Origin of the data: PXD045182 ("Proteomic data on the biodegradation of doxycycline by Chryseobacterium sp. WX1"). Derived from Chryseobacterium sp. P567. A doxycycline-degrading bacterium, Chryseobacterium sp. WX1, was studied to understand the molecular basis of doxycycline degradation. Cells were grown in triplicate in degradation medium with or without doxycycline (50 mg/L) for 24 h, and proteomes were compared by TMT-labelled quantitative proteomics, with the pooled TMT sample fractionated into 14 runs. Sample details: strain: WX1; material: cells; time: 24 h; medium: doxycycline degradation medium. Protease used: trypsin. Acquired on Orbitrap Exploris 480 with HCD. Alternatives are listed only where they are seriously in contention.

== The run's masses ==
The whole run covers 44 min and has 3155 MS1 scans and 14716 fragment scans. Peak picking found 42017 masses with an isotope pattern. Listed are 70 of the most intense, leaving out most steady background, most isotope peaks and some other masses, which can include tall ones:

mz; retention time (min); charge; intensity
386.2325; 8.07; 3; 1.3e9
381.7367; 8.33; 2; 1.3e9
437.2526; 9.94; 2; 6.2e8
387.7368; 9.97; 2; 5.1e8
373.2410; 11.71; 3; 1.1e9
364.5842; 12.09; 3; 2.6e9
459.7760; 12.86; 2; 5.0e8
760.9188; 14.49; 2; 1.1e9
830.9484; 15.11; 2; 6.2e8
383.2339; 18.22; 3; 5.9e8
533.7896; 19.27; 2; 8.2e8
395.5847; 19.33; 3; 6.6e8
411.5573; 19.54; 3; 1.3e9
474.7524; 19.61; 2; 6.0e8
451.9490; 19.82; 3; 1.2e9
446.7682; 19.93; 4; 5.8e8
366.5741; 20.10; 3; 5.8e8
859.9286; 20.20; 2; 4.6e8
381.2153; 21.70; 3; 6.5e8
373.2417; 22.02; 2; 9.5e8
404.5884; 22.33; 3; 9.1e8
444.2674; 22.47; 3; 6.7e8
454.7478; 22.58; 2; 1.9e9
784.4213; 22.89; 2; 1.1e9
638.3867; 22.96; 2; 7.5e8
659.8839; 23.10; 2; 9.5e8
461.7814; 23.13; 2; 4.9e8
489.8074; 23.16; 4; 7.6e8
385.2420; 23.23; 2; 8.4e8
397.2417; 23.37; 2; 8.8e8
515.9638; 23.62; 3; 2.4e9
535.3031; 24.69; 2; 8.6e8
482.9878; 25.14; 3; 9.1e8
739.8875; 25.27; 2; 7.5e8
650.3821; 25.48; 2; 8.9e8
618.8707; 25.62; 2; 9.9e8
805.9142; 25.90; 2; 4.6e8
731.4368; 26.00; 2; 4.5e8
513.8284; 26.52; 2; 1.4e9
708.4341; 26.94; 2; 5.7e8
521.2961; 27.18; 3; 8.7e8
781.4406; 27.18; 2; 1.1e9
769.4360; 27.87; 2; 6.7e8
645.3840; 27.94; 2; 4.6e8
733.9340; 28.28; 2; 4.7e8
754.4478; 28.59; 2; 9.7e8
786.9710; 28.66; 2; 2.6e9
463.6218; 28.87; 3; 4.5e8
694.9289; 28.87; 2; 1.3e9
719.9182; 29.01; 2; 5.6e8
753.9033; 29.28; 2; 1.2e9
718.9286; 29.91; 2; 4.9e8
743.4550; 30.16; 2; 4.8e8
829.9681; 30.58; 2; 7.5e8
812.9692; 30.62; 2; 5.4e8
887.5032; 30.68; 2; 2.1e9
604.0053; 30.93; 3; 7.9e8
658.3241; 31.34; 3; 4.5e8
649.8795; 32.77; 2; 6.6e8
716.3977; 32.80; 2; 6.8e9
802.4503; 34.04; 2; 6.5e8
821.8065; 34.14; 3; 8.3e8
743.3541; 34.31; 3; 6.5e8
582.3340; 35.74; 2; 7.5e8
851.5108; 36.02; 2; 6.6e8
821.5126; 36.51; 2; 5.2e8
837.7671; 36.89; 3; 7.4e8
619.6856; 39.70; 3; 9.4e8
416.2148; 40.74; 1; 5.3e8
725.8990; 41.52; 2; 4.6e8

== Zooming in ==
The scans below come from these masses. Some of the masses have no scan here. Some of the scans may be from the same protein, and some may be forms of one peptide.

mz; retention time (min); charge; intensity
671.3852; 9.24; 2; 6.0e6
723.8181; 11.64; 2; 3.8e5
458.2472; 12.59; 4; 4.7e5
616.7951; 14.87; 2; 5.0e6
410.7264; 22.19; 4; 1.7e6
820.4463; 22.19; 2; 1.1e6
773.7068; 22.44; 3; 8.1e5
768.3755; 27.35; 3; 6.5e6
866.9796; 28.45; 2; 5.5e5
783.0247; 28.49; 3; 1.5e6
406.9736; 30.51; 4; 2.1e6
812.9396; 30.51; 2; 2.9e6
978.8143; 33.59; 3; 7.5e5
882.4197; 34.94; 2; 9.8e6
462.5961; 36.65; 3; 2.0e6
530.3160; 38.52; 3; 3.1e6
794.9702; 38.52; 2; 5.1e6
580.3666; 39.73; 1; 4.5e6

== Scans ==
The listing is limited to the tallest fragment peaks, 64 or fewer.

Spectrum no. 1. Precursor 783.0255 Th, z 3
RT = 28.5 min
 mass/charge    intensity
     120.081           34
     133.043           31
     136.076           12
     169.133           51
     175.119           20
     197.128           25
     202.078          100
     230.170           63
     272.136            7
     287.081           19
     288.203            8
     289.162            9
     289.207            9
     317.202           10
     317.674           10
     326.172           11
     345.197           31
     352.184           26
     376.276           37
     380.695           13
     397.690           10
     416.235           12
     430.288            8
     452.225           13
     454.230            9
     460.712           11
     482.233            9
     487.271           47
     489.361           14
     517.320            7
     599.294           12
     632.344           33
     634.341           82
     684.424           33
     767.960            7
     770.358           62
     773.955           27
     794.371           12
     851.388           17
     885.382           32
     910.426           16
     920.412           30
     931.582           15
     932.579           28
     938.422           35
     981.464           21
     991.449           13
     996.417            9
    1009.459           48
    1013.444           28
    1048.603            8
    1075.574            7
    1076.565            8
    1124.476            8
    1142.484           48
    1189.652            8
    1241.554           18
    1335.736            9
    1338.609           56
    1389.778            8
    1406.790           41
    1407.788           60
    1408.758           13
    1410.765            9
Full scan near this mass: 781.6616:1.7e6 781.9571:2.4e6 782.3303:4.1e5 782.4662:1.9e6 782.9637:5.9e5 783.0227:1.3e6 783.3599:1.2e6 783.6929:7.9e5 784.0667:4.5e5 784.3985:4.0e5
Labelled peaks: y1 175.119 | y2 289.162 | y3 452.225 | y4 599.294 | y6 770.358 | y7 885.382 | y8 1013.444 | y9 1142.484 | y10 1241.554 | y11 1338.609 | b1 345.197 | b2 416.235 | b3 487.271 | b4 634.341 | b5 794.371 | b6 851.388 | b7 938.422 | b8 1009.459 | y2-NH3 272.136 | y8-NH3 996.417 | y9-H2O 1124.476 | b7-H2O 920.412 | b8-H2O 991.449 | a1 317.202 | a7 910.426 | a8 981.464 | int. PV-CO 169.133 | int. PV 197.128 | int. PVE 326.172 | int. PVEQ 454.230 | Imm-F 120.081 | Imm-C(cam) 133.043 | Imm-Y 136.076 | intact tag 230.170
Top candidate: [TMT6plex]-N[Deamidated]AAFC[Carbamidomethyl]GSAPVEQN[Deamidated]GNFYNR
Certainty: 99%
Source protein: Nitrilase family protein (EU348_13695, A0A411DPA3, Chryseobacterium indologenes)

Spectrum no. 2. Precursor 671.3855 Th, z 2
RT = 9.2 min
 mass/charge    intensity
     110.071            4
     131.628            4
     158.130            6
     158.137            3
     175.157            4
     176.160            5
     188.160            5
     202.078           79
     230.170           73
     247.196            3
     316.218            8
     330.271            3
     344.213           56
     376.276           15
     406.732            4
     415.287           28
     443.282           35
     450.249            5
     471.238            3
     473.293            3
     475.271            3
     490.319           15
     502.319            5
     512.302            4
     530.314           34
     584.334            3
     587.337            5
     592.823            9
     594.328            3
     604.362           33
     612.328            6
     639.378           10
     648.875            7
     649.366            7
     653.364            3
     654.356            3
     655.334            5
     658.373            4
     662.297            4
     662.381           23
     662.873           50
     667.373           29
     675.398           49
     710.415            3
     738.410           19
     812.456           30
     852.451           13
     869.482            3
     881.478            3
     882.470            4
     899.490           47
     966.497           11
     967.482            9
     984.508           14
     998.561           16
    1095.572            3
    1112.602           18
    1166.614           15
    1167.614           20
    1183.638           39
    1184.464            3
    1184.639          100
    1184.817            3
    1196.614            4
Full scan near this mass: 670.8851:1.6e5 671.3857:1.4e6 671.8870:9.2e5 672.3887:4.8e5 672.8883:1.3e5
Labelled peaks: y1 376.276 | y2 490.319 | y3 604.362 | y4 675.398 | y5 812.456 | y5++ 406.732 | y6 899.490 | y6++ 450.249 | y7 998.561 | b1 344.213 | b2 443.282 | b3 530.314 | b4 667.373 | b5 738.410 | b6 852.451 | b7 966.497 | y2-NH3 473.293 | y3-NH3 587.337 | y4-NH3 658.373 | y6-H2O 881.478 | y6-NH3 882.470 | b3-H2O 512.302 | b4-H2O 649.366 | a1 316.218 | a2 415.287 | a3 502.319 | a4 639.378 | a5 710.415 | precursor-H2O++ 662.381 | precursor-NH3++ 662.873 | Imm-H 110.071 | intact tag 230.170
Top candidate: [TMT6plex]-NVSHANNK[TMT6plex]
Certainty: 99%
Source protein: Large ribosomal subunit protein bL28 (rpmB, A0A1Z3W4J5, Chryseobacterium indologenes)

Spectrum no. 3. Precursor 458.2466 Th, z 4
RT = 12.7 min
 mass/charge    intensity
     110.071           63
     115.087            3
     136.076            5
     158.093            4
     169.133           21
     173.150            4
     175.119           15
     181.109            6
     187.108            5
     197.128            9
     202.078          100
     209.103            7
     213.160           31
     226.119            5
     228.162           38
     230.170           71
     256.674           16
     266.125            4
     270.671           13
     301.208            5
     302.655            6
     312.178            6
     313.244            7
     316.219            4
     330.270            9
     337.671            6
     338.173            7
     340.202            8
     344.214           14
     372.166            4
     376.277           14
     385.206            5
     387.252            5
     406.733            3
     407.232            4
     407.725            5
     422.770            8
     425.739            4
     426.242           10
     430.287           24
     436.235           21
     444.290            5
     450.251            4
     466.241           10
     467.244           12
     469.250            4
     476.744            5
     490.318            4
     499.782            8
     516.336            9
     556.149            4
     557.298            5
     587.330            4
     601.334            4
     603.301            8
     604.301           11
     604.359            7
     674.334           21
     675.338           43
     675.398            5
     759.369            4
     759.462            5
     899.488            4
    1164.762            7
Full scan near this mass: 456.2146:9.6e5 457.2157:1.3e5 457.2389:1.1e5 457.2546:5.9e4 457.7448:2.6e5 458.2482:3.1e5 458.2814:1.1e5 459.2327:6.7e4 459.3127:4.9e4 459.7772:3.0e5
Relative to scan 2, this peptide measures about 488.20 Da heavier. Shared peaks include scan 2's y1, y2, y3, y4, y5++, y6 and y6++.
Labelled peaks: y1 376.277 | y2 490.318 | y3 604.359 | y4 675.398 | y5++ 406.733 | y6 899.488 | y6++ 450.251 | y7++ 499.782 | b1 301.208 | y3-NH3 587.330 | Imm-H 110.071 | intact tag 230.170
Top candidate: [TMT6plex]-AM[Oxidation]VGNNVSHANNK[TMT6plex]
Certainty: 99%
Source protein: Large ribosomal subunit protein bL28 (rpmB, A0A1Z3W4J5, Chryseobacterium indologenes)

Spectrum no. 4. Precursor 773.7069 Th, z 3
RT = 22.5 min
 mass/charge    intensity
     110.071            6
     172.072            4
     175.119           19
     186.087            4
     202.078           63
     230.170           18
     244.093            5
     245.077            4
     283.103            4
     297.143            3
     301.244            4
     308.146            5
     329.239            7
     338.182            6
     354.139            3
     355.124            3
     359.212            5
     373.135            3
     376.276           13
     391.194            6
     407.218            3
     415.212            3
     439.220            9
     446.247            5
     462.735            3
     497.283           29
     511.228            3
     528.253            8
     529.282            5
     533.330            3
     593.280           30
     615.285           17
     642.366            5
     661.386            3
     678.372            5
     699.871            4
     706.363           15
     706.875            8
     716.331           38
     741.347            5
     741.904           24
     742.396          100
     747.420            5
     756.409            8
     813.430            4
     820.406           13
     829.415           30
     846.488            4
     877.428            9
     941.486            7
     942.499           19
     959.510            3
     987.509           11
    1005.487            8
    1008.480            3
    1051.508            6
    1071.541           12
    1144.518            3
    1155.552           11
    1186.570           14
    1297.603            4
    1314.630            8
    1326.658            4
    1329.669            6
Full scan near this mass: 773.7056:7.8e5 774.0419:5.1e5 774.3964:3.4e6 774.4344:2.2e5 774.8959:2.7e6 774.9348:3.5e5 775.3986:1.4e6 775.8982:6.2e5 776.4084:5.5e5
Labelled peaks: none
Top candidate: unknown

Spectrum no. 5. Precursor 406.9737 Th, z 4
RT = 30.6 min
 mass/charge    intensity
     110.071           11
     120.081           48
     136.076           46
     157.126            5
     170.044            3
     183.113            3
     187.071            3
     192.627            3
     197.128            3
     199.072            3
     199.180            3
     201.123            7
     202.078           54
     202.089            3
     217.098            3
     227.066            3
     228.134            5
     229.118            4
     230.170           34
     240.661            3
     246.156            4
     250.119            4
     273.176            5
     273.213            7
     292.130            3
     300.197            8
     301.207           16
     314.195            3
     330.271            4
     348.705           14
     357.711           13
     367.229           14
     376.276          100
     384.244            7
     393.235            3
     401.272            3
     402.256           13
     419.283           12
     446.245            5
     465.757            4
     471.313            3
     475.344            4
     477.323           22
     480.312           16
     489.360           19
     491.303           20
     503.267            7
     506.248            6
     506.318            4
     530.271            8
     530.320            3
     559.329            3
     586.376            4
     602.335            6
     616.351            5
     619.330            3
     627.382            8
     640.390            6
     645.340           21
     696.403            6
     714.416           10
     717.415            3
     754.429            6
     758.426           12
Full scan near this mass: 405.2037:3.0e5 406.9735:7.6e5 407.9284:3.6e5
Labelled peaks: y1 376.276 | y2 491.303 | y2++ 246.156 | b1 367.229 | b2 480.312 | b2++ 240.661 | b3 627.382 | b3++ 314.195 | b4 714.416 | b4++ 357.711 | b7++ 503.267 | y3-H2O 602.335 | b4-H2O 696.403 | b4-H2O++ 348.705 | b6-H2O++ 465.757 | int. GE 187.071 | int. FSG 292.130 | Imm-H 110.071 | Imm-F 120.081 | intact tag 230.170
Top candidate: [TMT6plex]-HLFSFSGEDK[TMT6plex]
Certainty: 99%
Source protein: Nitrilase family protein (EU348_13695, A0A411DPA3, Chryseobacterium indologenes)

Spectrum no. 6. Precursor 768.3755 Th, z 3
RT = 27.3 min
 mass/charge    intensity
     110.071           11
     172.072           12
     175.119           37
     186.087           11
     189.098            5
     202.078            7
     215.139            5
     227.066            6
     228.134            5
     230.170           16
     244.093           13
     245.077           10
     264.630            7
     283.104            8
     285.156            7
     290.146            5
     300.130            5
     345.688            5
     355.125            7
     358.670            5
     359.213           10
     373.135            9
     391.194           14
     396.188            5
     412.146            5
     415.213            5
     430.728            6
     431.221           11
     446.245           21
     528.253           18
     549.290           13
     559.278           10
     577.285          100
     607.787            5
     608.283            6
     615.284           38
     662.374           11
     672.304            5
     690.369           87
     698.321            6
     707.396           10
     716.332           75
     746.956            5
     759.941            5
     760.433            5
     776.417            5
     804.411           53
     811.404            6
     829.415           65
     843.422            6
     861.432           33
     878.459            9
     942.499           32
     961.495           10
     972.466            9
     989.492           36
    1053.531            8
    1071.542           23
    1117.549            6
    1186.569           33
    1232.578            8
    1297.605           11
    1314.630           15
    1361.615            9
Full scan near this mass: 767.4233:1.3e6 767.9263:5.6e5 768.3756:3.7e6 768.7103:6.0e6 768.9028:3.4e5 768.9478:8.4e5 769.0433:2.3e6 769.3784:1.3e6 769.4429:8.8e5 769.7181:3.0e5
Labelled peaks: none
Top candidate: unknown

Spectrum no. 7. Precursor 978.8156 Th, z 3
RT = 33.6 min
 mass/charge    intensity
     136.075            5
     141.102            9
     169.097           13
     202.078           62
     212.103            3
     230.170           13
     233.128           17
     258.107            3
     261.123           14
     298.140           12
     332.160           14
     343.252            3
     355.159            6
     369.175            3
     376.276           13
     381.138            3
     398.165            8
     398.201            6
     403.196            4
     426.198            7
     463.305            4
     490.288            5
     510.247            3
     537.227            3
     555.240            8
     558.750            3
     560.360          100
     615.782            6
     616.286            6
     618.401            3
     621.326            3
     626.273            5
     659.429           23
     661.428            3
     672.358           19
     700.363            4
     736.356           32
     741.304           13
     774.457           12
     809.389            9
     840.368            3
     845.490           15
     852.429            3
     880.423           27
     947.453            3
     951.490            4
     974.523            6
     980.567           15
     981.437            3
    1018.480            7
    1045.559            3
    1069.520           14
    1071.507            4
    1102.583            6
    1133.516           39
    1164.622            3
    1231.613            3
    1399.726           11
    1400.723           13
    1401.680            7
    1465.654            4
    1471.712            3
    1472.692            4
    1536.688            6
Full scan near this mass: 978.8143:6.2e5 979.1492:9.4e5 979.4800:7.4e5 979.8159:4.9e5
Labelled peaks: y1 376.276 | y2 463.305 | y3 560.360 | y4 659.429 | y5 774.457 | y6 845.490 | y7 974.523 | y8 1045.559 | y9 1102.583 | y10 1231.613 | y12 1399.726 | y12++ 700.363 | b1 343.252 | b2 490.288 | b3 621.326 | b4 736.356 | b6 947.453 | b7 1018.480 | b8 1133.516 | b4-CH4SO 672.358 | b8-CH4SO 1069.520 | b12-CH4SO 1471.712 | int. AP-CO 141.102 | int. AP 169.097 | int. PN 212.103 | int. PY-CO 233.128 | int. AEG 258.107 | int. PY 261.123 | int. PAE 298.140 | int. PYA 332.160 | int. PAEG 355.159 | int. APAE 369.175 | int. DPNA 398.165 | int. PYAA 403.196 | int. PAEGA 426.198 | int. PAEGAE 555.240 | Imm-Y 136.075 | intact tag 230.170 | y12 iso1 1400.723
Top candidate: [TMT6plex]-LM[Oxidation]MDPNADPYAAPAEGAEADVPSK[TMT6plex]
Certainty: 95%
Source protein: (Fe-S)-binding protein (EU348_13325, A0A411DP28, Chryseobacterium indologenes)

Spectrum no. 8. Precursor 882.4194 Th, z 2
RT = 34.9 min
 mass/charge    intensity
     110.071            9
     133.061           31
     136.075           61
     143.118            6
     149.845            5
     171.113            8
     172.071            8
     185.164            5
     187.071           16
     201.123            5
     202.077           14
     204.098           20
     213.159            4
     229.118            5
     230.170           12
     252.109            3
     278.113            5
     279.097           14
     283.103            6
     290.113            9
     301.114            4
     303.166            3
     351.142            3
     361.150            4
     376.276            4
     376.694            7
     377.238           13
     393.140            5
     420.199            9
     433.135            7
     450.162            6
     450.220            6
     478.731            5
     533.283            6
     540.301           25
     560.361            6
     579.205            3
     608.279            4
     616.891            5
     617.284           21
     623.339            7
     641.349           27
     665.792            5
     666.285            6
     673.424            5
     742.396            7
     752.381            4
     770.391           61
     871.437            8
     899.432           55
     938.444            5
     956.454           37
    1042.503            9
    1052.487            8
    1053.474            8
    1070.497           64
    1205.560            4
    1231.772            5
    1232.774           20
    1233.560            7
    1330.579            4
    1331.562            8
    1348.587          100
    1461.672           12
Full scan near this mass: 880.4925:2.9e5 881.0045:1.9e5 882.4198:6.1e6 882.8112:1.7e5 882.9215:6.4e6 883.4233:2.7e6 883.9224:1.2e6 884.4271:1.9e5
Labelled peaks: y1 133.061 | y2 204.098 | y3 303.166 | b1 377.238 | b2 540.301 | b3 641.349 | b4 770.391 | b5 899.432 | b6 956.454 | b7 1070.497 | b8 1233.560 | b9 1348.587 | b10 1461.672 | y2-NH3 187.071 | b3-H2O 623.339 | b4-H2O 752.381 | b6-H2O 938.444 | b7-H2O 1052.487 | b7-NH3 1053.474 | b9-H2O 1330.579 | b9-NH3 1331.562 | a4 742.396 | a5 871.437 | a7 1042.503 | a8 1205.560 | int. VA-CO 143.118 | int. VA 171.113 | int. GN 172.071 | int. LV-CO 185.164 | int. DL-CO 201.123 | int. LV 213.159 | int. DL 229.118 | int. NY 278.113 | int. YD 279.097 | int. EGN-H2O 283.103 | int. EGN 301.114 | int. NYD 393.140 | int. GNYD 450.162 | Imm-Y 136.075 | intact tag 230.170
Top candidate: [TMT6plex]-FYTEEGNYDLVAN
Certainty: 99%
Source protein: Catalase (EU348_10760, A0A411DMR4, Chryseobacterium indologenes)

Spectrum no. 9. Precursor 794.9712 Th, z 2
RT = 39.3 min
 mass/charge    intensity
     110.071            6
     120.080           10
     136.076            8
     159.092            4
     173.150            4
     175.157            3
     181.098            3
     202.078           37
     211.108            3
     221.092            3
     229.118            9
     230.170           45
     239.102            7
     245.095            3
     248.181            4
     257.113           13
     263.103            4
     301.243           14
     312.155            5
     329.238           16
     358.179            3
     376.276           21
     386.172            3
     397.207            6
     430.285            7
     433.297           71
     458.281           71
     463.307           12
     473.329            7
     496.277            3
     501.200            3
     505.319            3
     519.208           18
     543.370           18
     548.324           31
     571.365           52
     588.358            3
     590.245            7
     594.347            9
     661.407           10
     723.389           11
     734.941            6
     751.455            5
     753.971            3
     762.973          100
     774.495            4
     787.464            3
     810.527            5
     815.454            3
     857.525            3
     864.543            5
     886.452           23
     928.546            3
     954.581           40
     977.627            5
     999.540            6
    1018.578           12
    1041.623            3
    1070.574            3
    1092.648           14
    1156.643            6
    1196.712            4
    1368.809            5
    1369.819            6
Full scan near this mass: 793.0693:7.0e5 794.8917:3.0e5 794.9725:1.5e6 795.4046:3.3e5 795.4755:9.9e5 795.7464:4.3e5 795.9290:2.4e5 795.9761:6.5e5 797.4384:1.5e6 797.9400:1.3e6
Labelled peaks: y1 376.276 | y2 433.297 | y3 548.324 | y4 661.407 | y5 774.495 | y7 1018.578 | b1 329.238 | b2 458.281 | b3 571.365 | b5 815.454 | b7 1041.623 | b8 1156.643 | y6-CH4SO 857.525 | y7-CH4SO 954.581 | y9-CH4SO 1196.712 | b5-CH4SO 751.455 | b6-CH4SO 864.543 | b7-CH4SO 977.627 | b8-CH4SO 1092.648 | a1 301.243 | a2 430.285 | a3 543.370 | precursor-CH4SO++ 762.973 | int. IN[Deamidated] 229.118 | int. PM[Oxidation] 245.095 | int. IPM[Oxidation] 358.179 | intact tag 230.170
Top candidate: [TMT6plex]-VEIPM[Oxidation]IIN[Deamidated]GK[TMT6plex]
Certainty: 98%
Source protein: L-glutamate gamma-semialdehyde dehydrogenase (pruA, A0A1Z3W2Z1, Chryseobacterium indologenes)

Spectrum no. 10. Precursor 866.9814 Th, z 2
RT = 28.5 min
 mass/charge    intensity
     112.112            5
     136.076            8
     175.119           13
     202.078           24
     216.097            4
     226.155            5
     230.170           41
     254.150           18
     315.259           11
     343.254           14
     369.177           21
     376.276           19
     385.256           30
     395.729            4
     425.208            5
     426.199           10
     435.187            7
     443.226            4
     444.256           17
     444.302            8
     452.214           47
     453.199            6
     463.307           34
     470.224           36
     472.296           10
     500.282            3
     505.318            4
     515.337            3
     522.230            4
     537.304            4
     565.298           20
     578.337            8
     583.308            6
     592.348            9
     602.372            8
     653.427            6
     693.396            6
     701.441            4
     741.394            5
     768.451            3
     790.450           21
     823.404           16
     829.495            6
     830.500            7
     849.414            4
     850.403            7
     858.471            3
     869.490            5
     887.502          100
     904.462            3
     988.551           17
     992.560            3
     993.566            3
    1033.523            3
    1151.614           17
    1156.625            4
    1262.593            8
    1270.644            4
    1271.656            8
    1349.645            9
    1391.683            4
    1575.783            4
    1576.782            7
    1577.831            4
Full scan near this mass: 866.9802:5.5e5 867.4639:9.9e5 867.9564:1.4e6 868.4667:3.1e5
Labelled peaks: y1 376.276 | y2 463.307 | y3 578.337 | y4 741.394 | y5 904.462 | b1 343.254 | b2 444.302 | b3 515.337 | b4 602.372 | b5 701.441 | b6 829.495 | b7 992.560 | b9 1270.644 | y9-H2O 1271.656 | a1 315.259 | precursor-NH3++ 858.471 | Imm-Y 136.076 | intact tag 230.170 | b7 iso1 993.566
Top candidate: [TMT6plex]-ITASVQYYN[Deamidated]SK[TMT6plex]
Certainty: 99%
Source protein: TonB-dependent receptor (EU348_09340, A0A411DM63, Chryseobacterium indologenes)

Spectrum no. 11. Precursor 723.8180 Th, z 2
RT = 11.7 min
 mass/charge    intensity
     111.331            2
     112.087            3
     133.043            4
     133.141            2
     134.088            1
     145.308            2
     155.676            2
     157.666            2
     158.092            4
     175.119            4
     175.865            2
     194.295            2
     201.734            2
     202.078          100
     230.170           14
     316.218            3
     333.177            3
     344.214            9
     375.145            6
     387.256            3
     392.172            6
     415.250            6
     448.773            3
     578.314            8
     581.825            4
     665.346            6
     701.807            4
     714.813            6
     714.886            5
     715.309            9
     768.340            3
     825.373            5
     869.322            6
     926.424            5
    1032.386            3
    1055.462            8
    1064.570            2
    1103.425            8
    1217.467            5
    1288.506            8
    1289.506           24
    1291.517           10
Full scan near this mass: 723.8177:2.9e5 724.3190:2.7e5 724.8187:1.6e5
Labelled peaks: y1 175.119 | y3 392.172 | y7 869.322 | y8 1032.386 | y9 1103.425 | b1 344.214 | b2 415.250 | b3 578.314 | b4 665.346 | b5 825.373 | b6 926.424 | b7 1055.462 | y1-NH3 158.092 | y3-NH3 375.145 | a1 316.218 | a2 387.256 | precursor-H2O++ 714.813 | precursor-NH3++ 715.309 | Imm-R-NH3 112.087 | Imm-C(cam) 133.043 | intact tag 230.170
Top candidate: [TMT6plex]-NAYSC[Carbamidomethyl]TEC[Carbamidomethyl]GR
Certainty: 99%
Source protein: (Fe-S)-binding protein (EU348_13325, A0A411DP28, Chryseobacterium indologenes)

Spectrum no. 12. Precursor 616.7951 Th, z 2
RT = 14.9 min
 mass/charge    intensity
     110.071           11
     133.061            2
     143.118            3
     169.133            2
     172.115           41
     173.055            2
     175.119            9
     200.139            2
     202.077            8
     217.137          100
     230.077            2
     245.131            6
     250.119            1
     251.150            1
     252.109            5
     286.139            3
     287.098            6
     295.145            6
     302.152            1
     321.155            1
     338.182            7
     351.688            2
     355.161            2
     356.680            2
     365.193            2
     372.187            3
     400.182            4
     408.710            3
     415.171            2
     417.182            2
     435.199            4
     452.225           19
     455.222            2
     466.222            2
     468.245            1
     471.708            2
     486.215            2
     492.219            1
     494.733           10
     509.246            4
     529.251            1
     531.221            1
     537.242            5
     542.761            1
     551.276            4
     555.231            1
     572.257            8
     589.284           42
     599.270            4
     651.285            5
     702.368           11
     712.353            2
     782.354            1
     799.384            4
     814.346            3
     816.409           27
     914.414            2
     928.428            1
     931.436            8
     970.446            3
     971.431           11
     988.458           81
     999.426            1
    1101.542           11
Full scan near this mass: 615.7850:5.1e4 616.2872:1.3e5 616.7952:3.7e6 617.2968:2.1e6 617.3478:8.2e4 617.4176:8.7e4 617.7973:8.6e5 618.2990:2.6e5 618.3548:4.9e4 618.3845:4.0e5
Labelled peaks: y1 175.119 | y2 338.182 | y3 452.225 | y4 589.284 | y5 702.368 | y5++ 351.688 | y6 816.409 | y6++ 408.710 | y7 931.436 | y7++ 466.222 | y8 988.458 | y8++ 494.733 | y9 1101.542 | y9++ 551.276 | b2 245.131 | b3 302.152 | b4 417.182 | b5 531.221 | y2-NH3 321.155 | y3-NH3 435.199 | y4-NH3 572.257 | y6-NH3 799.384 | y7-NH3 914.414 | y8-H2O 970.446 | y8-NH3 971.431 | y8-NH3++ 486.215 | y9-NH3++ 542.761 | a2 217.137 | int. GD 173.055 | int. DN 230.077 | int. IH 251.150 | int. HN 252.109 | int. IGD 286.139 | int. GDN 287.098 | int. NIH 365.193 | int. IGDN 400.182 | int. HNY 415.171 | Imm-H 110.071
Top candidate: MIGDNIHNYR
Certainty: 99%
Source protein: L-glutamate gamma-semialdehyde dehydrogenase (pruA, A0A1Z3W2Z1, Chryseobacterium indologenes)

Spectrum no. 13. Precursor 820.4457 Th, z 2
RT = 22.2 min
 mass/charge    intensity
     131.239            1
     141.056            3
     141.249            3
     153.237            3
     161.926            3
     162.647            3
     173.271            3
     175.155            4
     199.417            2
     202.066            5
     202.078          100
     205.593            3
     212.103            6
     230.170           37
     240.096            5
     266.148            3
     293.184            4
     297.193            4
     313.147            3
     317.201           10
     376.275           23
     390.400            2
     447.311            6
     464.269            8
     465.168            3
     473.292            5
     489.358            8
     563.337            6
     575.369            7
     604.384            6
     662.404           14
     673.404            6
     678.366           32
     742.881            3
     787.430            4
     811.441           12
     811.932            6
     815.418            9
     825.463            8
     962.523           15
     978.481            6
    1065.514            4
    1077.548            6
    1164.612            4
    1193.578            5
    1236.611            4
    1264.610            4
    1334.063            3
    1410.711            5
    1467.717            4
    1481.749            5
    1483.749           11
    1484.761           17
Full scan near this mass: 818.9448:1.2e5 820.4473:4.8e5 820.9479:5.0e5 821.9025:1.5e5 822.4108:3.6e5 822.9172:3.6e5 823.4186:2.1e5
Labelled peaks: y1 376.275 | y2 447.311 | y3 575.369 | y4 662.404 | y5 825.463 | y6 962.523 | y7 1077.548 | b1 317.201 | b2 464.269 | b3 563.337 | b4 678.366 | b5 815.418 | b6 978.481 | b7 1065.514 | b8 1193.578 | b9 1264.610 | a5 787.430 | a9 1236.611 | precursor-H2O++ 811.441 | precursor-NH3++ 811.932 | intact tag 230.170
Top candidate: [TMT6plex]-SFVDHYSQAK[TMT6plex]
Certainty: 99%
Source protein: Catalase (EU348_10760, A0A411DMR4, Chryseobacterium indologenes)

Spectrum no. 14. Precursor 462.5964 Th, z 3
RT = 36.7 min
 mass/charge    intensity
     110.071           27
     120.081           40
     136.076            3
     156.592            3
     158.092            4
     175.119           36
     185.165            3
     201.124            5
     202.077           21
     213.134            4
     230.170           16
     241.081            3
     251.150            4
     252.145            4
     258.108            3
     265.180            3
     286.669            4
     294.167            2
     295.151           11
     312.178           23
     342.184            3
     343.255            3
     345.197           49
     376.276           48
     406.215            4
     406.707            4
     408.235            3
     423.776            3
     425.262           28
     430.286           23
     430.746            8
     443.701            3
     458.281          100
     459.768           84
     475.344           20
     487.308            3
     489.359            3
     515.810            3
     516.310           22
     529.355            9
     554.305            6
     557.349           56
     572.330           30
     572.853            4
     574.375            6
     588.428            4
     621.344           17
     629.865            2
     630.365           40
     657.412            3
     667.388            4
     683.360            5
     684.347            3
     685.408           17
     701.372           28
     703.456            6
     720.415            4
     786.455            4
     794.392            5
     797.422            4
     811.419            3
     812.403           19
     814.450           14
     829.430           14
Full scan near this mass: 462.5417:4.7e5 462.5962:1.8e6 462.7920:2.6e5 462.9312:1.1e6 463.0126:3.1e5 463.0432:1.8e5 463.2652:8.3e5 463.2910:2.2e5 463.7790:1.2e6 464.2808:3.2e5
Labelled peaks: y1 175.119 | y2 312.178 | y2++ 156.592 | y3 425.262 | y3++ 213.134 | y4 572.330 | y4++ 286.669 | y5 701.372 | y6 829.430 | b1 345.197 | b2 458.281 | b3 557.349 | b4 685.408 | b5 814.450 | y1-NH3 158.092 | y2-H2O 294.167 | y2-NH3 295.151 | y3-NH3 408.235 | y5-H2O 683.360 | y5-NH3 684.347 | y5-H2O++ 342.184 | y6-H2O 811.419 | y6-NH3 812.403 | y6-H2O++ 406.215 | y6-NH3++ 406.707 | b5-NH3 797.422 | a2 430.286 | a3 529.355 | a4 657.412 | a5 786.455 | int. LH 251.150 | int. QE 258.108 | Imm-H 110.071 | Imm-F 120.081 | intact tag 230.170
Top candidate: [TMT6plex]-DLVQEFLHR
Certainty: 99%
Source protein: Decarboxylase (EU348_10550, A0A411DMT8, Chryseobacterium indologenes)

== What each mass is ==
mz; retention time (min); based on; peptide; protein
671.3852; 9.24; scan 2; [TMT6plex]-NVSHANNK[TMT6plex]; rpmB
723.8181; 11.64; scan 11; [TMT6plex]-NAYSC[Carbamidomethyl]TEC[Carbamidomethyl]GR; (Fe-S)-binding protein (A0A411DP28)
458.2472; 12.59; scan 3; [TMT6plex]-AM[Oxidation]VGNNVSHANNK[TMT6plex]; rpmB
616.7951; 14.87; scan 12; MIGDNIHNYR; pruA
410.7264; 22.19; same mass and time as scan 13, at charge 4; [TMT6plex]-SFVDHYSQAK[TMT6plex]; Catalase (A0A411DMR4)
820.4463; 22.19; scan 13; [TMT6plex]-SFVDHYSQAK[TMT6plex]; Catalase (A0A411DMR4)
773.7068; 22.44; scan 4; unassigned; -
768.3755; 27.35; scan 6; unassigned; -
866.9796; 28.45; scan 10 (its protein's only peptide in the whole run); [TMT6plex]-ITASVQYYN[Deamidated]SK[TMT6plex]; TonB-dependent receptor (A0A411DM63) (rests on one peptide)
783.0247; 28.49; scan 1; [TMT6plex]-N[Deamidated]AAFC[Carbamidomethyl]GSAPVEQN[Deamidated]GNFYNR; Nitrilase family protein (A0A411DPA3)
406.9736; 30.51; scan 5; [TMT6plex]-HLFSFSGEDK[TMT6plex]; Nitrilase family protein (A0A411DPA3)
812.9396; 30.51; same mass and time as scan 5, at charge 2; [TMT6plex]-HLFSFSGEDK[TMT6plex]; Nitrilase family protein (A0A411DPA3)
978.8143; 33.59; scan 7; [TMT6plex]-LM[Oxidation]MDPNADPYAAPAEGAEADVPSK[TMT6plex]; (Fe-S)-binding protein (A0A411DP28)
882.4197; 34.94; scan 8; [TMT6plex]-FYTEEGNYDLVAN; Catalase (A0A411DMR4)
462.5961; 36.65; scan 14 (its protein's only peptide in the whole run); [TMT6plex]-DLVQEFLHR; Decarboxylase (A0A411DMT8) (rests on one peptide)
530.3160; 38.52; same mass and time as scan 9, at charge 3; [TMT6plex]-VEIPM[Oxidation]IIN[Deamidated]GK[TMT6plex]; pruA
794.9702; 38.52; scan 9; [TMT6plex]-VEIPM[Oxidation]IIN[Deamidated]GK[TMT6plex]; pruA
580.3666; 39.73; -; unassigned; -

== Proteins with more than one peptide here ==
- Scans 1 and 5: 2 peptides of Nitrilase family protein (EU348_13695, A0A411DPA3, Chryseobacterium indologenes). These scans cover residues 70-88 and 105-114 of its 250 residues.
- Scans 2 and 3: 2 peptides of Large ribosomal subunit protein bL28 (rpmB, A0A1Z3W4J5, Chryseobacterium indologenes). These scans cover residues 12-24 of its 80 residues.
- Scans 7 and 11: 2 peptides of (Fe-S)-binding protein (EU348_13325, A0A411DP28, Chryseobacterium indologenes). These scans cover residues 271-294 and 310-319 of its 445 residues.
- Scans 8 and 13: 2 peptides of Catalase (EU348_10760, A0A411DMR4, Chryseobacterium indologenes). These scans cover residues 136-148 and 445-454 of its 712 residues.
- Scans 9 and 12: 2 peptides of L-glutamate gamma-semialdehyde dehydrogenase (pruA, A0A1Z3W2Z1, Chryseobacterium indologenes). These scans cover residues 41-50 and 276-285 of its 541 residues.